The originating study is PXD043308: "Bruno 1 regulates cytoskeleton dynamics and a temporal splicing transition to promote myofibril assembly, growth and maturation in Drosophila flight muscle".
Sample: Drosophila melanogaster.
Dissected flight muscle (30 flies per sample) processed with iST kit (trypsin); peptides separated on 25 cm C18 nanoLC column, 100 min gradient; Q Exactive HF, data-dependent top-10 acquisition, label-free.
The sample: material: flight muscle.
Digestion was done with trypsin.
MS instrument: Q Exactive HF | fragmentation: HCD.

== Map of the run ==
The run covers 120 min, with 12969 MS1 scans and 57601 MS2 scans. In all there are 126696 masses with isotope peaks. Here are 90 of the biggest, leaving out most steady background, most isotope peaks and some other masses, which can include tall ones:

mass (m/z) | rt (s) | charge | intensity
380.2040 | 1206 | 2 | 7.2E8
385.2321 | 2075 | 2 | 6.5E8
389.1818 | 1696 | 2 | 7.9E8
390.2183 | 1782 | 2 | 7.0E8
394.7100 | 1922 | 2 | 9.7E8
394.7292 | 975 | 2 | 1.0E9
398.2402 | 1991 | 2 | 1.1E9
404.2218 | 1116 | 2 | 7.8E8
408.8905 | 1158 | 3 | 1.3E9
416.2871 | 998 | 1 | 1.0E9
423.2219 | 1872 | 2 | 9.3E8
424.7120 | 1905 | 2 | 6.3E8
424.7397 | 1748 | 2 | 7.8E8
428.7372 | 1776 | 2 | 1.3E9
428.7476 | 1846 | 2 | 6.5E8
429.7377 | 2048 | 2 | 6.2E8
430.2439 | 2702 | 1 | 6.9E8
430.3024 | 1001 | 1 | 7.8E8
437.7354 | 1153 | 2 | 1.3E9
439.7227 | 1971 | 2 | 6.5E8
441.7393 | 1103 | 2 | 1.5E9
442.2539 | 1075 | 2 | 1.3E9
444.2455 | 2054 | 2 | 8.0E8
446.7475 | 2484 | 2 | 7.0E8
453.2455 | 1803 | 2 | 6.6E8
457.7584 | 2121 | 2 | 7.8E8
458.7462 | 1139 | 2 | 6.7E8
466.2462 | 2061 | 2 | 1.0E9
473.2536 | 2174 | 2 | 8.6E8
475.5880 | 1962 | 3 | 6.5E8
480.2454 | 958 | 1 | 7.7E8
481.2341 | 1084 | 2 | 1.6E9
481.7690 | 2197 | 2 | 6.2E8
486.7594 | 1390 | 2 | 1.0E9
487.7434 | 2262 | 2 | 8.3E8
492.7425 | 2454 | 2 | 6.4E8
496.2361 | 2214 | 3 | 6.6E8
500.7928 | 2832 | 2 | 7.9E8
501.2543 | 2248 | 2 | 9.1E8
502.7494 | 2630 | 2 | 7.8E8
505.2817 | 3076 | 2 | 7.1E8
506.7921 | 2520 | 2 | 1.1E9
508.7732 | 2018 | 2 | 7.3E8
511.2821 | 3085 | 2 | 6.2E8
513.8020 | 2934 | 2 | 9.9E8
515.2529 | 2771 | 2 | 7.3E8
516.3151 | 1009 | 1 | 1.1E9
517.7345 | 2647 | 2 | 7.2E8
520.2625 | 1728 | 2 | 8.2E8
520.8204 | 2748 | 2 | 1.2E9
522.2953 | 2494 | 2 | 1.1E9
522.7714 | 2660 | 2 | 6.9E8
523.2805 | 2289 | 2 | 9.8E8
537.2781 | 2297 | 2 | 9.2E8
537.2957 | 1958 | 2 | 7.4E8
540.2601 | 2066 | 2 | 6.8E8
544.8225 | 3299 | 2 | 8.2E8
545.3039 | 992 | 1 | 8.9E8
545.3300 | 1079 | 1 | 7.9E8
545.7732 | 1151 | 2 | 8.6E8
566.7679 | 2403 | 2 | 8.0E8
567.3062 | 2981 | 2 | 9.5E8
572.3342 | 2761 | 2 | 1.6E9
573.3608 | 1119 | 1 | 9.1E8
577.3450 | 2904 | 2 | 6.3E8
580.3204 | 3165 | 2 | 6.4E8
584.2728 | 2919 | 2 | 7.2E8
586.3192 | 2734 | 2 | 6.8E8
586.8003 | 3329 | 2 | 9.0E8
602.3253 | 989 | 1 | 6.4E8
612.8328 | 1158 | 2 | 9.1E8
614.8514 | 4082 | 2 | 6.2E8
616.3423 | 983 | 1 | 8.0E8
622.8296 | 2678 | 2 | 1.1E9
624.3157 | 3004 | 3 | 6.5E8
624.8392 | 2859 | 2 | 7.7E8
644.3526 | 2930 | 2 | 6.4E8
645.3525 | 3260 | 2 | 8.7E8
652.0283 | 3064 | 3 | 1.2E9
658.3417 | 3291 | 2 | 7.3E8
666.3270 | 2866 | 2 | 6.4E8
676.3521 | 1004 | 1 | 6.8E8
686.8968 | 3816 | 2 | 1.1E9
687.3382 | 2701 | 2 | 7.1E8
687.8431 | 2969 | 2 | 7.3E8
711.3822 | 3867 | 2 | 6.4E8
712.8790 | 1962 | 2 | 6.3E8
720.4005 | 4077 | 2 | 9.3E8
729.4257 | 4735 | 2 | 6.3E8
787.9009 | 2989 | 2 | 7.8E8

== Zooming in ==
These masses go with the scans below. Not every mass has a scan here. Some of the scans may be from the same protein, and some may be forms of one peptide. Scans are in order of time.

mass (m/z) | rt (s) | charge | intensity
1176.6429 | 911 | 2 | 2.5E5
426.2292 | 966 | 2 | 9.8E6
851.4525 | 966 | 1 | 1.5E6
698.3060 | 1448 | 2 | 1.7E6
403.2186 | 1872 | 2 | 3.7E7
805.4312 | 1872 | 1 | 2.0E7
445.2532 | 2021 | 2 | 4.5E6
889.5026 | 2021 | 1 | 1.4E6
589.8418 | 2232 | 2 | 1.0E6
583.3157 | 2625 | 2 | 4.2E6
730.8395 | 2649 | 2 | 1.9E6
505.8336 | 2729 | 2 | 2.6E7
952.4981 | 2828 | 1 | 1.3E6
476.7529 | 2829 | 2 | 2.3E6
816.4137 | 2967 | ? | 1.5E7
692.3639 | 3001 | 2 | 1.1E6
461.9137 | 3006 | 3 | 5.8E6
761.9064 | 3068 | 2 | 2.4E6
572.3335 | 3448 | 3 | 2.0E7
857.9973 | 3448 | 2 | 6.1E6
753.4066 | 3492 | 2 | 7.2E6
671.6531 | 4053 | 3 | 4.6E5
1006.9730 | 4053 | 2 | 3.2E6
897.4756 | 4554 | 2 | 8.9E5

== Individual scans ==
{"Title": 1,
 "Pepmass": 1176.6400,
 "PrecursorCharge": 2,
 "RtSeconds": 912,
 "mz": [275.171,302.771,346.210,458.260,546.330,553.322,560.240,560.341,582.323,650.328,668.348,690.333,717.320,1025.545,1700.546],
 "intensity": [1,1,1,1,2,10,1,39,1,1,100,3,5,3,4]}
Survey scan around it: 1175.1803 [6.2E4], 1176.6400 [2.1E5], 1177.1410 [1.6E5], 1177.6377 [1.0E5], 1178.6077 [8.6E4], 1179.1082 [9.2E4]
ID: no peptide assigned

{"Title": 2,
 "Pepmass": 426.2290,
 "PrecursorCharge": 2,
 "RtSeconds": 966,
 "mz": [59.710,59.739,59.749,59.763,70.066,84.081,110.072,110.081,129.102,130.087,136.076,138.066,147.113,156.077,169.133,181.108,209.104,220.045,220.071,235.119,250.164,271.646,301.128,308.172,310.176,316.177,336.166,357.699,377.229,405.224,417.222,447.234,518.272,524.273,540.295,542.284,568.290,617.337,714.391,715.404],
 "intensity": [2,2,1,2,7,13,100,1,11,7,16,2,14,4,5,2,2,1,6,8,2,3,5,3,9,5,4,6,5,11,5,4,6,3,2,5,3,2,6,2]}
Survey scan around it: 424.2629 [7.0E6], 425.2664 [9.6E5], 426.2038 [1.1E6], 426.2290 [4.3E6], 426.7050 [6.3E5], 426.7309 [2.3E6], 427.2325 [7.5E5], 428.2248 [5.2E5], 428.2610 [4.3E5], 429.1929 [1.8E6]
ID: HPVAHYK [confident]
Fragment matches: 147.11 [y1] | 310.18 [y2] | 447.23 [y3] | 518.27 [y4] | 617.34 [y5] | 714.39 [y6] | 357.70 [y6++] | 235.12 [b2] | 405.22 [b4] | 542.28 [b5] | 271.65 [b5++] | 129.10 [y1-H2O] | 130.09 [y1-NH3] | 316.18 [b3-H2O] | 524.27 [b5-H2O] | 377.23 [a4] | 417.22 [precursor-H2O++] | 181.11 [AH-CO internal] | 209.10 [AH internal] | 301.13 [HY internal] | 308.17 [VAH internal] | 568.29 [PVAHY internal] | 70.07 [Imm-P] | 84.08 [Imm-K-NH3] | 110.07 [Imm-H] | 136.08 [Imm-Y]

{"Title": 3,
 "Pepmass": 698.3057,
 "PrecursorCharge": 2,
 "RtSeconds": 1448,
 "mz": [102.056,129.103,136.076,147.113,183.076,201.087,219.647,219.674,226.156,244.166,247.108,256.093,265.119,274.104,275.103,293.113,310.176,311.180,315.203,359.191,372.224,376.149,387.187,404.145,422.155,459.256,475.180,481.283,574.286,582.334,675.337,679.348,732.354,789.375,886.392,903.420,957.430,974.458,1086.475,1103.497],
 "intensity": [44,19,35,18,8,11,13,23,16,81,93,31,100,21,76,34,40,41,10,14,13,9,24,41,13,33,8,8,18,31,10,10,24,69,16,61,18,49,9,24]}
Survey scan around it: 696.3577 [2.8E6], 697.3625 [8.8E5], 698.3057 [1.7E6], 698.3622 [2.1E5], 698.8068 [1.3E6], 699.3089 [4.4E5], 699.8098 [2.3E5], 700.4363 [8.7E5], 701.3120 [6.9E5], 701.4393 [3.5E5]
ID: EYEANGGTDSGAPK [confident]
Fragment matches: 147.11 [y1] | 244.17 [y2] | 315.20 [y3] | 372.22 [y4] | 459.26 [y5] | 574.29 [y6] | 675.34 [y7] | 732.35 [y8] | 789.38 [y9] | 903.42 [y10] | 974.46 [y11] | 1103.50 [y12] | 293.11 [b2] | 422.16 [b3] | 129.10 [y1-H2O] | 226.16 [y2-H2O] | 886.39 [y10-NH3] | 957.43 [y11-NH3] | 1086.48 [y12-NH3] | 275.10 [b2-H2O] | 404.15 [b3-H2O] | 475.18 [b4-H2O] | 102.06 [a1] | 265.12 [a2] | 183.08 [EA-H2O internal] | 201.09 [EA internal] | 256.09 [GTD-H2O internal] | 274.10 [GTD internal] | 136.08 [Imm-Y]

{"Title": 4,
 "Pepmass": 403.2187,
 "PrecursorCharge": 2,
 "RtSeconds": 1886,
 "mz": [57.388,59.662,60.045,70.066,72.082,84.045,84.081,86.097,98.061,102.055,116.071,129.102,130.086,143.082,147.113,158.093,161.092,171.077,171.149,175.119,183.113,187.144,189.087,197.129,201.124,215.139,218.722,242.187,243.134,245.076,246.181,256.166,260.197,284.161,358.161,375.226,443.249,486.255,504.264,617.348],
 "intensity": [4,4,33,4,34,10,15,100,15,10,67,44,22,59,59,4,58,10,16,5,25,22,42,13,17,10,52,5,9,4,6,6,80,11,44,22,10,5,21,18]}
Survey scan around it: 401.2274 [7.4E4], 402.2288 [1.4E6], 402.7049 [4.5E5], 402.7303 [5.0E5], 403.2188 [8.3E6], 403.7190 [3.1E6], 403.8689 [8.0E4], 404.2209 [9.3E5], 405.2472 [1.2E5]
ID: STIEDIK [probable]
Fragment matches: 147.11 [y1] | 260.20 [y2] | 375.23 [y3] | 504.26 [y4] | 617.35 [y5] | 189.09 [b2] | 129.10 [y1-H2O] | 130.09 [y1-NH3] | 242.19 [y2-H2O] | 486.26 [y4-H2O] | 171.08 [b2-H2O] | 284.16 [b3-H2O] | 60.05 [a1] | 161.09 [a2] | 187.14 [TI-CO internal] | 197.13 [TI-H2O internal] | 215.14 [TI internal] | 243.13 [IE internal] | 245.08 [ED internal] | 358.16 [IED internal] | 84.05 [Imm-E-H2O] | 84.08 [Imm-K-NH3] | 86.10 [Imm-L/I] | 102.06 [Imm-E]

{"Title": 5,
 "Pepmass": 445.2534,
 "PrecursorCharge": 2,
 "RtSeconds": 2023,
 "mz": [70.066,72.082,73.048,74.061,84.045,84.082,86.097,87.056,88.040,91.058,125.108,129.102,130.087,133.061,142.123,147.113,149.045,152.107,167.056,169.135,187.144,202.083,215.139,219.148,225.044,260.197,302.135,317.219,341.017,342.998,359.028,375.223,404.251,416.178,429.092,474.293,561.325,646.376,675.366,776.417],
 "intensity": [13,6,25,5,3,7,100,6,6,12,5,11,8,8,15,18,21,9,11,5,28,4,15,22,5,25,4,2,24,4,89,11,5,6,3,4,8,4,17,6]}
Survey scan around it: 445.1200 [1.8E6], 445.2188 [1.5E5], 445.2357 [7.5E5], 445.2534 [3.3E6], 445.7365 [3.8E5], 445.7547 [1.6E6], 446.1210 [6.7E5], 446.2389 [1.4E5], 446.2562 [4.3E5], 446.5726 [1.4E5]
ID: LTNSVDLK [confident]
Fragment matches: 147.11 [y1] | 260.20 [y2] | 375.22 [y3] | 474.29 [y4] | 561.33 [y5] | 675.37 [y6] | 776.42 [y7] | 215.14 [b2] | 129.10 [y1-H2O] | 130.09 [y1-NH3] | 187.14 [a2] | 202.08 [NS internal] | 302.14 [SVD internal] | 416.18 [NSVD internal] | 72.08 [Imm-V] | 74.06 [Imm-T] | 84.08 [Imm-K-NH3] | 86.10 [Imm-L/I] | 87.06 [Imm-N] | 88.04 [Imm-D]

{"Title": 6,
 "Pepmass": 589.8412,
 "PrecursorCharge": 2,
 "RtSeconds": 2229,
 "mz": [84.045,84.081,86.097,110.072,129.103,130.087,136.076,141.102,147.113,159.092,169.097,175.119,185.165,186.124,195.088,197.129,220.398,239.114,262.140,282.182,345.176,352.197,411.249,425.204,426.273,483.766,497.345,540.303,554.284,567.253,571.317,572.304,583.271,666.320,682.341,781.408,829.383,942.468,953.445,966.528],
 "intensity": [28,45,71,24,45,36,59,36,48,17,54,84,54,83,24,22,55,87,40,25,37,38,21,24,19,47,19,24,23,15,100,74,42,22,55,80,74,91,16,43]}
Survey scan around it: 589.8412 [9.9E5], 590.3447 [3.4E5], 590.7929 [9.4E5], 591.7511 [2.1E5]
ID: VLK(+57.02)VVSAYDK [probable]
Fragment matches: 147.11 [y1] | 262.14 [y2] | 425.20 [y3] | 583.27 [y5] | 682.34 [y6] | 781.41 [y7] | 966.53 [y8] | 483.77 [y8++] | 540.30 [y9++] | 497.35 [b4] | 129.10 [y1-H2O] | 130.09 [y1-NH3] | 185.17 [a2] | 84.08 [Imm-K-NH3] | 86.10 [Imm-L/I] | 136.08 [Imm-Y]

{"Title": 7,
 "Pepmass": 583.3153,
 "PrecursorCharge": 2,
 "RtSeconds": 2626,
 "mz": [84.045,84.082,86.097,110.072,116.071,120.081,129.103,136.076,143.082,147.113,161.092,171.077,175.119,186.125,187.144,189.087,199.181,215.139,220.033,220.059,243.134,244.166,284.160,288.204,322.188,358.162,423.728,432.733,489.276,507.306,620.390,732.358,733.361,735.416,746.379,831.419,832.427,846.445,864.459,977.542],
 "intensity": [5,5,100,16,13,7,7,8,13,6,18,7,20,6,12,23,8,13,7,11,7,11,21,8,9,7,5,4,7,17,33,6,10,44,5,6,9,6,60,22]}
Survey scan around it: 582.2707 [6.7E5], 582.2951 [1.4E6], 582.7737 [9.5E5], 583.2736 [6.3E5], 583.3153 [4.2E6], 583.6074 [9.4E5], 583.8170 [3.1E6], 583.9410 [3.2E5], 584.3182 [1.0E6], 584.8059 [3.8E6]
Against scan 4, the neutral mass is about 360.19 Da heavier. The peaks in common include scan 4's b2. Shifted by that mass: scan 4's y1 to 507.31 (y3 here), y2 to 620.39 (y4 here), y3 to 735.42 (y5 here), y4 to 864.46 (y6 here), y5 to 977.54 (y7 here).
ID: STIEDIK(+57.02)FR [probable]
Fragment matches: 175.12 [y1] | 322.19 [y2] | 507.31 [y3] | 620.39 [y4] | 735.42 [y5] | 864.46 [y6] | 432.73 [y6++] | 977.54 [y7] | 489.28 [y7++] | 189.09 [b2] | 846.45 [y6-H2O] | 423.73 [y6-H2O++] | 171.08 [b2-H2O] | 284.16 [b3-H2O] | 161.09 [a2] | 187.14 [TI-CO internal] | 215.14 [TI internal] | 243.13 [IE internal] | 358.16 [IED internal] | 84.05 [Imm-E-H2O] | 86.10 [Imm-L/I] | 120.08 [Imm-F]

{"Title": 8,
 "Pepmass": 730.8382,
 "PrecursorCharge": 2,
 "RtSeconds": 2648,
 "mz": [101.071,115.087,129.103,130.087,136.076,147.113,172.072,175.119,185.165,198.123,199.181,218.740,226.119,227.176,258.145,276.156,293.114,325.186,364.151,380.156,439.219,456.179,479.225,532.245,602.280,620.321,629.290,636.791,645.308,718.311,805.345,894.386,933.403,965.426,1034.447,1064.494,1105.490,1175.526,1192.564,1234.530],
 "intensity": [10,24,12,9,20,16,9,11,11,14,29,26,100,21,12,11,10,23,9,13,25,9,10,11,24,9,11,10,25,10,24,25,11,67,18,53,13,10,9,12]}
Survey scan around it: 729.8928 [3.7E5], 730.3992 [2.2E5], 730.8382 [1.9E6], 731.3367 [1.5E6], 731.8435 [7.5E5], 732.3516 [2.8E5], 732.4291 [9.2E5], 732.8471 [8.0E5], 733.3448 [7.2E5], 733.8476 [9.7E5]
ID: GNPQVAYEYYEK [confident]
Fragment matches: 147.11 [y1] | 276.16 [y2] | 439.22 [y3] | 602.28 [y4] | 894.39 [y6] | 965.43 [y7] | 1064.49 [y8] | 1192.56 [y9] | 645.31 [y10++] | 172.07 [b2] | 129.10 [y1-H2O] | 130.09 [y1-NH3] | 258.15 [y2-H2O] | 1175.53 [y9-NH3] | 636.79 [y10-NH3++] | 380.16 [b4-NH3] | 479.23 [b5-NH3] | 198.12 [PQ-CO internal] | 226.12 [PQ internal] | 293.11 [YE internal] | 325.19 [PQV internal] | 364.15 [AYE internal] | 456.18 [YEY internal] | 101.07 [Imm-Q] | 136.08 [Imm-Y]
Apparently also in the isolation window: LLEATQSADENNR [z=2] - 175.12 [y1] | 227.18 [b2] | 532.25 [y4] | 718.31 [y6] | 805.35 [y7] | 933.40 [y8] | 1034.45 [y9] | 1105.49 [y10] | 1234.53 [y11]

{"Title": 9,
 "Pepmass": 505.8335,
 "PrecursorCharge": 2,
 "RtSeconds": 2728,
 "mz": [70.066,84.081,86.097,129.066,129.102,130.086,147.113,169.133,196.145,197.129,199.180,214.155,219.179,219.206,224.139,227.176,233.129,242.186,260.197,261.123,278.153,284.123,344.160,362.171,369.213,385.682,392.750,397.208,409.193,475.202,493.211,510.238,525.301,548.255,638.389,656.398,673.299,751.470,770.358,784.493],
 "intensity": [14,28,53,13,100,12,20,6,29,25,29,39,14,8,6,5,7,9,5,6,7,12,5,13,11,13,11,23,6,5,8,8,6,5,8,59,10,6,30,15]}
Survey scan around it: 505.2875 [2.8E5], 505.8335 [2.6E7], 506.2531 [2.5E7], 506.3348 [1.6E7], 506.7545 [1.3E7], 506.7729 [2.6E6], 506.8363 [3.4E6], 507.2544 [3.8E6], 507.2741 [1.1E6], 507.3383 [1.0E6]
ID: LLKPADIIK [confident]
Fragment matches: 147.11 [y1] | 260.20 [y2] | 656.40 [y6] | 784.49 [y7] | 392.75 [y7++] | 227.18 [b2] | 638.39 [b6] | 751.47 [b7] | 129.10 [y1-H2O] | 130.09 [y1-NH3] | 242.19 [y2-H2O] | 199.18 [a2] | 284.12 [PAD internal] | 397.21 [PADI internal] | 70.07 [Imm-P] | 84.08 [Imm-K-NH3] | 86.10 [Imm-L/I]

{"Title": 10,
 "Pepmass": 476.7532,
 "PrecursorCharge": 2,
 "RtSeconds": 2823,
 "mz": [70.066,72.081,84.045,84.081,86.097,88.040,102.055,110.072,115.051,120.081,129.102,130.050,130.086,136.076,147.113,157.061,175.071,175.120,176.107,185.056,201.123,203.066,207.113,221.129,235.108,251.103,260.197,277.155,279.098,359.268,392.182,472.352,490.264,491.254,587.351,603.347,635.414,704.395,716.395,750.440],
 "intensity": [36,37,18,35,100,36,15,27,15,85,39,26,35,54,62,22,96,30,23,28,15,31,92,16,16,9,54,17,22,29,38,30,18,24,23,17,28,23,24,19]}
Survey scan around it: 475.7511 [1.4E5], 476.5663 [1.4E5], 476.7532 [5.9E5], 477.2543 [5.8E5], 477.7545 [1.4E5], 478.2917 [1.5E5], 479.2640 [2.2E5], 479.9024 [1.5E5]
ID: DSDYIVLK [confident]
Fragment matches: 147.11 [y1] | 260.20 [y2] | 359.27 [y3] | 472.35 [y4] | 635.41 [y5] | 750.44 [y6] | 203.07 [b2] | 129.10 [y1-H2O] | 130.09 [y1-NH3] | 185.06 [b2-H2O] | 88.04 [a1] | 175.07 [a2] | 251.10 [DY-CO internal] | 277.16 [YI internal] | 279.10 [DY internal] | 392.18 [DYI internal] | 491.25 [DYIV internal] | 72.08 [Imm-V] | 84.08 [Imm-K-NH3] | 86.10 [Imm-L/I] | 136.08 [Imm-Y]

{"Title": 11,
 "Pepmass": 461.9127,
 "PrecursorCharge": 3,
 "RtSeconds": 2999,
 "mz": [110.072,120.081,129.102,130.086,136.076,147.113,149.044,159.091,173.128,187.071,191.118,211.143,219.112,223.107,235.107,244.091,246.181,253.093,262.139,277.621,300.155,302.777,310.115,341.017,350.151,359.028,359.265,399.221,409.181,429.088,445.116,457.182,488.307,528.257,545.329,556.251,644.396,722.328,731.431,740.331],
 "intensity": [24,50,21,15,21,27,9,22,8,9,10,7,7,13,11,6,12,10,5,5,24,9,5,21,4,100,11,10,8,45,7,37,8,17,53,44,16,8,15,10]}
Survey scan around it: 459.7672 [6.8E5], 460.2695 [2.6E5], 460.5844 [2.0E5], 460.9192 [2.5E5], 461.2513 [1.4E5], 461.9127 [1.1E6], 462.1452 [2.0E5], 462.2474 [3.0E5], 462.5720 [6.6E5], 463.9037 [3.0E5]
ID: FGHDVPSVGELVK [confident]
Fragment matches: 147.11 [y1] | 246.18 [y2] | 359.27 [y3] | 488.31 [y4] | 545.33 [y5] | 644.40 [y6] | 731.43 [y7] | 457.18 [b4] | 556.25 [b5] | 740.33 [b7] | 129.10 [y1-H2O] | 130.09 [y1-NH3] | 722.33 [b7-H2O] | 528.26 [a5] | 187.07 [GE internal] | 253.09 [HD internal] | 300.16 [GEL internal] | 310.12 [GHD internal] | 399.22 [VGEL internal] | 409.18 [GHDV internal] | 110.07 [Imm-H] | 120.08 [Imm-F]

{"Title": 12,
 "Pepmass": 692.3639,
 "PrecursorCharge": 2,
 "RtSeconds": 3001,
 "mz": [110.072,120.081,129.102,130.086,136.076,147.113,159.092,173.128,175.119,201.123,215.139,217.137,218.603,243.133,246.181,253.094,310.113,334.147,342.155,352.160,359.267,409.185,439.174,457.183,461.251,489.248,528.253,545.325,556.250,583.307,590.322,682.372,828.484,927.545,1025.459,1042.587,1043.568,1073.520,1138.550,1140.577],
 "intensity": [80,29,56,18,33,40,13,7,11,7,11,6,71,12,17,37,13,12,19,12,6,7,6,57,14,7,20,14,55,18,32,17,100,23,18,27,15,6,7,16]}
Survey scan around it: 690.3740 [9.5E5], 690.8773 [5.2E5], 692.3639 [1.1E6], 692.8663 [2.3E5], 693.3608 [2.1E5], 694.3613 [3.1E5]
Same neutral mass as scan 11, at another charge and at about the same time. The peaks in common include scan 11's b4, b5, y1, y2, y3 and y5.
ID: FGHDVPSVGELVK [confident]
Fragment matches: 147.11 [y1] | 246.18 [y2] | 359.27 [y3] | 545.33 [y5] | 828.48 [y8] | 927.55 [y9] | 1042.59 [y10] | 590.32 [y11++] | 342.16 [b3] | 457.18 [b4] | 556.25 [b5] | 1025.46 [b10] | 1138.55 [b11] | 129.10 [y1-H2O] | 130.09 [y1-NH3] | 439.17 [b4-H2O] | 528.25 [a5] | 215.14 [EL-CO internal] | 243.13 [EL internal] | 253.09 [HD internal] | 310.11 [GHD internal] | 352.16 [HDV internal] | 409.19 [GHDV internal] | 583.31 [PSVGEL internal] | 110.07 [Imm-H] | 120.08 [Imm-F]

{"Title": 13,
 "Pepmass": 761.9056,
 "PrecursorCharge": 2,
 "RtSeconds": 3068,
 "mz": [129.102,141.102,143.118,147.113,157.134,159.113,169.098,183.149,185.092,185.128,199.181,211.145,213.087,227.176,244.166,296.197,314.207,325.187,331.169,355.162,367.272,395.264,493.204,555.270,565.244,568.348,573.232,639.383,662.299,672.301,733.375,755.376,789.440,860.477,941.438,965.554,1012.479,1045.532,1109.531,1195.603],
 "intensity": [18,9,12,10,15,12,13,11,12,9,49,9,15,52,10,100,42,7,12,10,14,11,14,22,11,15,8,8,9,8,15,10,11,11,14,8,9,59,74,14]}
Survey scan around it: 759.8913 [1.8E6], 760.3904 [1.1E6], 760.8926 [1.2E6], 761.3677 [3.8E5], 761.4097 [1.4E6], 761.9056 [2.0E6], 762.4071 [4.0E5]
ID: LLSVPAADAM(+15.99)VQYK isolated at M+1 [confident]
Fragment matches: 147.11 [y1] | 755.38 [y6] | 941.44 [y8] | 1012.48 [y9] | 1109.53 [y10] | 555.27 [y10++] | 227.18 [b2] | 314.21 [b3] | 129.10 [y1-H2O] | 1045.53 [y10-CH4SO] | 296.20 [b3-H2O] | 395.26 [b4-H2O] | 1195.60 [b12-NH3] | 199.18 [a2] | 141.10 [PA-CO internal] | 169.10 [PA internal] | 355.16 [PAAD internal] | 573.23 [PAADAM(+15.99) internal]

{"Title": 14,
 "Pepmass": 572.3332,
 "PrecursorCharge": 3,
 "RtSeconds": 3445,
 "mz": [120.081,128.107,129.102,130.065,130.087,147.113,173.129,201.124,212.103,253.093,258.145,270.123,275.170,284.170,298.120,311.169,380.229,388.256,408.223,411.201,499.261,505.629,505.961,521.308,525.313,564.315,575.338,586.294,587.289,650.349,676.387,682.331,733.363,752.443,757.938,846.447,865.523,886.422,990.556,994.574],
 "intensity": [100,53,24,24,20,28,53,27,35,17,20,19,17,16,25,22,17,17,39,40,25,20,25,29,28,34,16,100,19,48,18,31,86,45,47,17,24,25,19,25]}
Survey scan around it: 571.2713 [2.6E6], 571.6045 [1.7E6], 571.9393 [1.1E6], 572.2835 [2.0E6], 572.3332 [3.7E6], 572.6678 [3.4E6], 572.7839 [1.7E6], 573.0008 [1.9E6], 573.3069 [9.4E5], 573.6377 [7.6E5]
ID: VTPPNVIELGGIHIQK [confident]
Fragment matches: 147.11 [y1] | 275.17 [y2] | 388.26 [y3] | 525.31 [y4] | 752.44 [y7] | 865.52 [y8] | 994.57 [y9] | 757.94 [y14++] | 505.63 [y14+++] | 201.12 [b2] | 129.10 [y1-H2O] | 130.09 [y1-NH3] | 258.15 [y2-NH3] | 173.13 [a2] | 311.17 [PNV internal] | 408.22 [PPNV internal] | 521.31 [PPNVI internal] | 650.35 [PPNVIE internal] | 505.96 [y14+++ isotope]

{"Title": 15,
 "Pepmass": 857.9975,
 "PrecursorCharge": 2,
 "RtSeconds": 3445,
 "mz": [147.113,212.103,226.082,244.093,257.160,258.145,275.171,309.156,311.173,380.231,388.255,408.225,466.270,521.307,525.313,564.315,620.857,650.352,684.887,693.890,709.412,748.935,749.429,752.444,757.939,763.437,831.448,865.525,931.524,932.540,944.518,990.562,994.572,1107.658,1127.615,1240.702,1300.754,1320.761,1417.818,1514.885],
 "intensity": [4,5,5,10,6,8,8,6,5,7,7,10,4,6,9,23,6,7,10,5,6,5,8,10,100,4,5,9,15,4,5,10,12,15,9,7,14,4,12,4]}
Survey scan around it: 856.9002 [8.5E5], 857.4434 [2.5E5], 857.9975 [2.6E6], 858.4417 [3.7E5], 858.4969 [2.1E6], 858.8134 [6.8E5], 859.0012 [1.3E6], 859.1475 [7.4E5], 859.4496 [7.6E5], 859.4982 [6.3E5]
The same neutral mass as scan 14, in a different charge state and at about the same time. The peaks in common include that scan's y1, y2, y3, y4, y7, y8, y9 and y14++.
ID: VTPPNVIELGGIHIQK [confident]
Fragment matches: 147.11 [y1] | 275.17 [y2] | 388.26 [y3] | 525.31 [y4] | 752.44 [y7] | 865.53 [y8] | 994.57 [y9] | 1107.66 [y10] | 1320.76 [y12] | 1417.82 [y13] | 709.41 [y13++] | 1514.89 [y14] | 757.94 [y14++] | 257.16 [y2-H2O] | 258.15 [y2-NH3] | 748.94 [y14-H2O++] | 749.43 [y14-NH3++] | 212.10 [PN internal] | 309.16 [PPN internal] | 311.17 [PNV internal] | 408.23 [PPNV internal] | 521.31 [PPNVI internal] | 650.35 [PPNVIE internal]

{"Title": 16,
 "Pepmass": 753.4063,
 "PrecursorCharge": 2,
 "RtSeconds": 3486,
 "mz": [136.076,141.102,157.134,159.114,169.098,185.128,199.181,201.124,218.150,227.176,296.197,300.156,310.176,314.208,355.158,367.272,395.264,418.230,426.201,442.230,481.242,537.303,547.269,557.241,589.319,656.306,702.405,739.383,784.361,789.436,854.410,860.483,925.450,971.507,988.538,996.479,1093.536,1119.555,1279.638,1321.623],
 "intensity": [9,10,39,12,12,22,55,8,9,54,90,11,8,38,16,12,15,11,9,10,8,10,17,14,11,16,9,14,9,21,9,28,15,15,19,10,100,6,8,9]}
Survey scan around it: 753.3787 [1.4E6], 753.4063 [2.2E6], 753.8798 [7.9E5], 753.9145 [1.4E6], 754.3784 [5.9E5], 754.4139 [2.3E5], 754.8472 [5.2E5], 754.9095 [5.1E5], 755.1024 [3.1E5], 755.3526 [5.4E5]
ID: LLSVPAADAMVQYK [confident]
Fragment matches: 310.18 [y2] | 537.30 [y4] | 739.38 [y6] | 854.41 [y7] | 925.45 [y8] | 996.48 [y9] | 1093.54 [y10] | 547.27 [y10++] | 1279.64 [y12] | 227.18 [b2] | 314.21 [b3] | 296.20 [b3-H2O] | 395.26 [b4-H2O] | 199.18 [a2] | 141.10 [PA-CO internal] | 169.10 [PA internal] | 201.12 [LS internal] | 426.20 [PAADA internal] | 557.24 [PAADAM internal] | 136.08 [Imm-Y]

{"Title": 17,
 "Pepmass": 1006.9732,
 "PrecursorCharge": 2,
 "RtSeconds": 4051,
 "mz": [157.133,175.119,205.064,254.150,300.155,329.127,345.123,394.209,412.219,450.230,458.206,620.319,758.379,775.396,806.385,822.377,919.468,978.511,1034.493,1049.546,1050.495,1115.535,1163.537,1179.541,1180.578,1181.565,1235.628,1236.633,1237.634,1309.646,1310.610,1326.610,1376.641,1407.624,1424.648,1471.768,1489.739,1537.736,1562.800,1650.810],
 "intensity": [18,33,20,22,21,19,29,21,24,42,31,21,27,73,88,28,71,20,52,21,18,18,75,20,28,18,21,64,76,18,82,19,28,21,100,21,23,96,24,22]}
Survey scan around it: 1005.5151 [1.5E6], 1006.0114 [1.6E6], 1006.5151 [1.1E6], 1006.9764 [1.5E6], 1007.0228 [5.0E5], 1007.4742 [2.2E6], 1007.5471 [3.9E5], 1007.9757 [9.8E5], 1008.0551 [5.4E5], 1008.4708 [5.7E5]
ID: GM(+15.99)GTILNFEDIGENTVMR [confident]
Fragment matches: 175.12 [y1] | 620.32 [y5] | 806.39 [y7] | 919.47 [y8] | 1034.49 [y9] | 1163.54 [y10] | 1310.61 [y11] | 1424.65 [y12] | 1537.74 [y13] | 1650.81 [y14] | 205.06 [b2] | 1407.62 [y12-NH3] | 345.12 [b4-H2O] | 412.22 [b5-CH4SO] | 458.21 [b5-H2O] | 300.16 [IGE internal]

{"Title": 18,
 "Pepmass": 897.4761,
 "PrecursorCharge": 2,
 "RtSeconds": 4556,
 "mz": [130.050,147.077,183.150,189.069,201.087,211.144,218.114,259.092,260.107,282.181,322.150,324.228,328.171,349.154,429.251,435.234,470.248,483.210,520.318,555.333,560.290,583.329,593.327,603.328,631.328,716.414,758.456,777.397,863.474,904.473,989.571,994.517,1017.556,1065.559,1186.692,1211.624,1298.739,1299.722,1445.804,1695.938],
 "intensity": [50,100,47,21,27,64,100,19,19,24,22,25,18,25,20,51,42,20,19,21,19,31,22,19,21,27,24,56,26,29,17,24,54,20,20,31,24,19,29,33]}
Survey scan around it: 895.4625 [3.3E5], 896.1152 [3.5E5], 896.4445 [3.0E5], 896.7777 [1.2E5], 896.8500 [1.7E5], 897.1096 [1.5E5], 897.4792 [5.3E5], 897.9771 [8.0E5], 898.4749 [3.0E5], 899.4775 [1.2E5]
ID: MGAPLIPSHIPALFMAQ [confident]
Fragment matches: 147.08 [y1] | 218.11 [y2] | 349.15 [y3] | 777.40 [y7] | 1211.62 [y11] | 189.07 [b2] | 260.11 [b3] | 470.25 [b5] | 583.33 [b6] | 904.47 [b9] | 1017.56 [b10] | 593.33 [b12++] | 1298.74 [b13] | 1445.80 [b14] | 130.05 [y1-NH3] | 201.09 [y2-NH3] | 555.33 [a6] | 183.15 [PL-CO internal] | 211.14 [PL internal] | 282.18 [APL internal] | 322.15 [PSH internal] | 324.23 [PLI internal] | 429.25 [PALF internal] | 435.23 [IPSH internal] | 560.29 [PALFM internal] | 603.33 [PSHIPA internal] | 631.33 [PALFMA internal]

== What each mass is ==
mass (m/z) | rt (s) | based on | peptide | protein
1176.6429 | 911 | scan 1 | unlabelled | -
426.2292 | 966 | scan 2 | HPVAHYK | UDP-glucuronosyltransferase (D6W4K8)
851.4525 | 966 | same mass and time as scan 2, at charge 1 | HPVAHYK | UDP-glucuronosyltransferase (D6W4K8)
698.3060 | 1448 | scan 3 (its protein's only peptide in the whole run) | EYEANGGTDSGAPK | HmgZ (rests on one peptide)
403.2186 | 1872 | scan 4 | STIEDIK | Acyl carrier protein (A0A1B2AKC6)
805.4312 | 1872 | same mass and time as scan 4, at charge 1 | STIEDIK | Acyl carrier protein (A0A1B2AKC6)
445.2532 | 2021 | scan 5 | LTNSVDLK | UDP-glucuronosyltransferase (D6W4K8)
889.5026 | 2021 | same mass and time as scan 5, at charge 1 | LTNSVDLK | UDP-glucuronosyltransferase (D6W4K8)
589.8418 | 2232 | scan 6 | VLK(+57.02)VVSAYDK | Acyl carrier protein (A0A1B2AKC6)
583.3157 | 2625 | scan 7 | STIEDIK(+57.02)FR | Acyl carrier protein (A0A1B2AKC6)
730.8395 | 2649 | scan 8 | GNPQVAYEYYEK | Coa7
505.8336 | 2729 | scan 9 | LLKPADIIK | Acyl carrier protein (A0A1B2AKC6)
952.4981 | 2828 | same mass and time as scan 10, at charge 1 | DSDYIVLK | Coa7
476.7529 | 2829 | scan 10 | DSDYIVLK | Coa7
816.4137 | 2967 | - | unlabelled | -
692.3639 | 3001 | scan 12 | FGHDVPSVGELVK | UDP-glucuronosyltransferase (D6W4K8)
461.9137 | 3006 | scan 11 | FGHDVPSVGELVK | UDP-glucuronosyltransferase (D6W4K8)
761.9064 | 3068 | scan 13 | LLSVPAADAM(+15.99)VQYK isolated at M+1 | UDP-glucuronosyltransferase (D6W4K8)
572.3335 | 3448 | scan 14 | VTPPNVIELGGIHIQK | UDP-glucuronosyltransferase (D6W4K8)
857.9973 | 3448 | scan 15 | VTPPNVIELGGIHIQK | UDP-glucuronosyltransferase (D6W4K8)
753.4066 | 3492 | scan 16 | LLSVPAADAMVQYK | UDP-glucuronosyltransferase (D6W4K8)
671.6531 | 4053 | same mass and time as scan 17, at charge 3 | GM(+15.99)GTILNFEDIGENTVMR | UDP-glucuronosyltransferase (D6W4K8)
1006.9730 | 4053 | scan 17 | GM(+15.99)GTILNFEDIGENTVMR | UDP-glucuronosyltransferase (D6W4K8)
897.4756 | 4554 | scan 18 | MGAPLIPSHIPALFMAQ | UDP-glucuronosyltransferase (D6W4K8)

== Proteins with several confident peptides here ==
- Scans 2, 5, 11, 12, 13, 14, 15, 16, 17 and 18: 7 peptides of UDP-glucuronosyltransferase (CG17323-RA, D6W4K8). These scans cover residues 80-86, 96-103, 187-203, 228-254, 272-287 and 414-431 of its 530 residues.
- Scans 4, 6, 7 and 9: 4 peptides of Acyl carrier protein (A0A1B2AKC6). These scans cover residues 61-79 and 125-133 of its 143 residues.
- Scans 8 and 10: 2 peptides of Cytochrome c oxidase assembly factor 7 homolog (Coa7, Q9W5N0). These scans cover residues 87-98 and 187-194 of its 266 residues.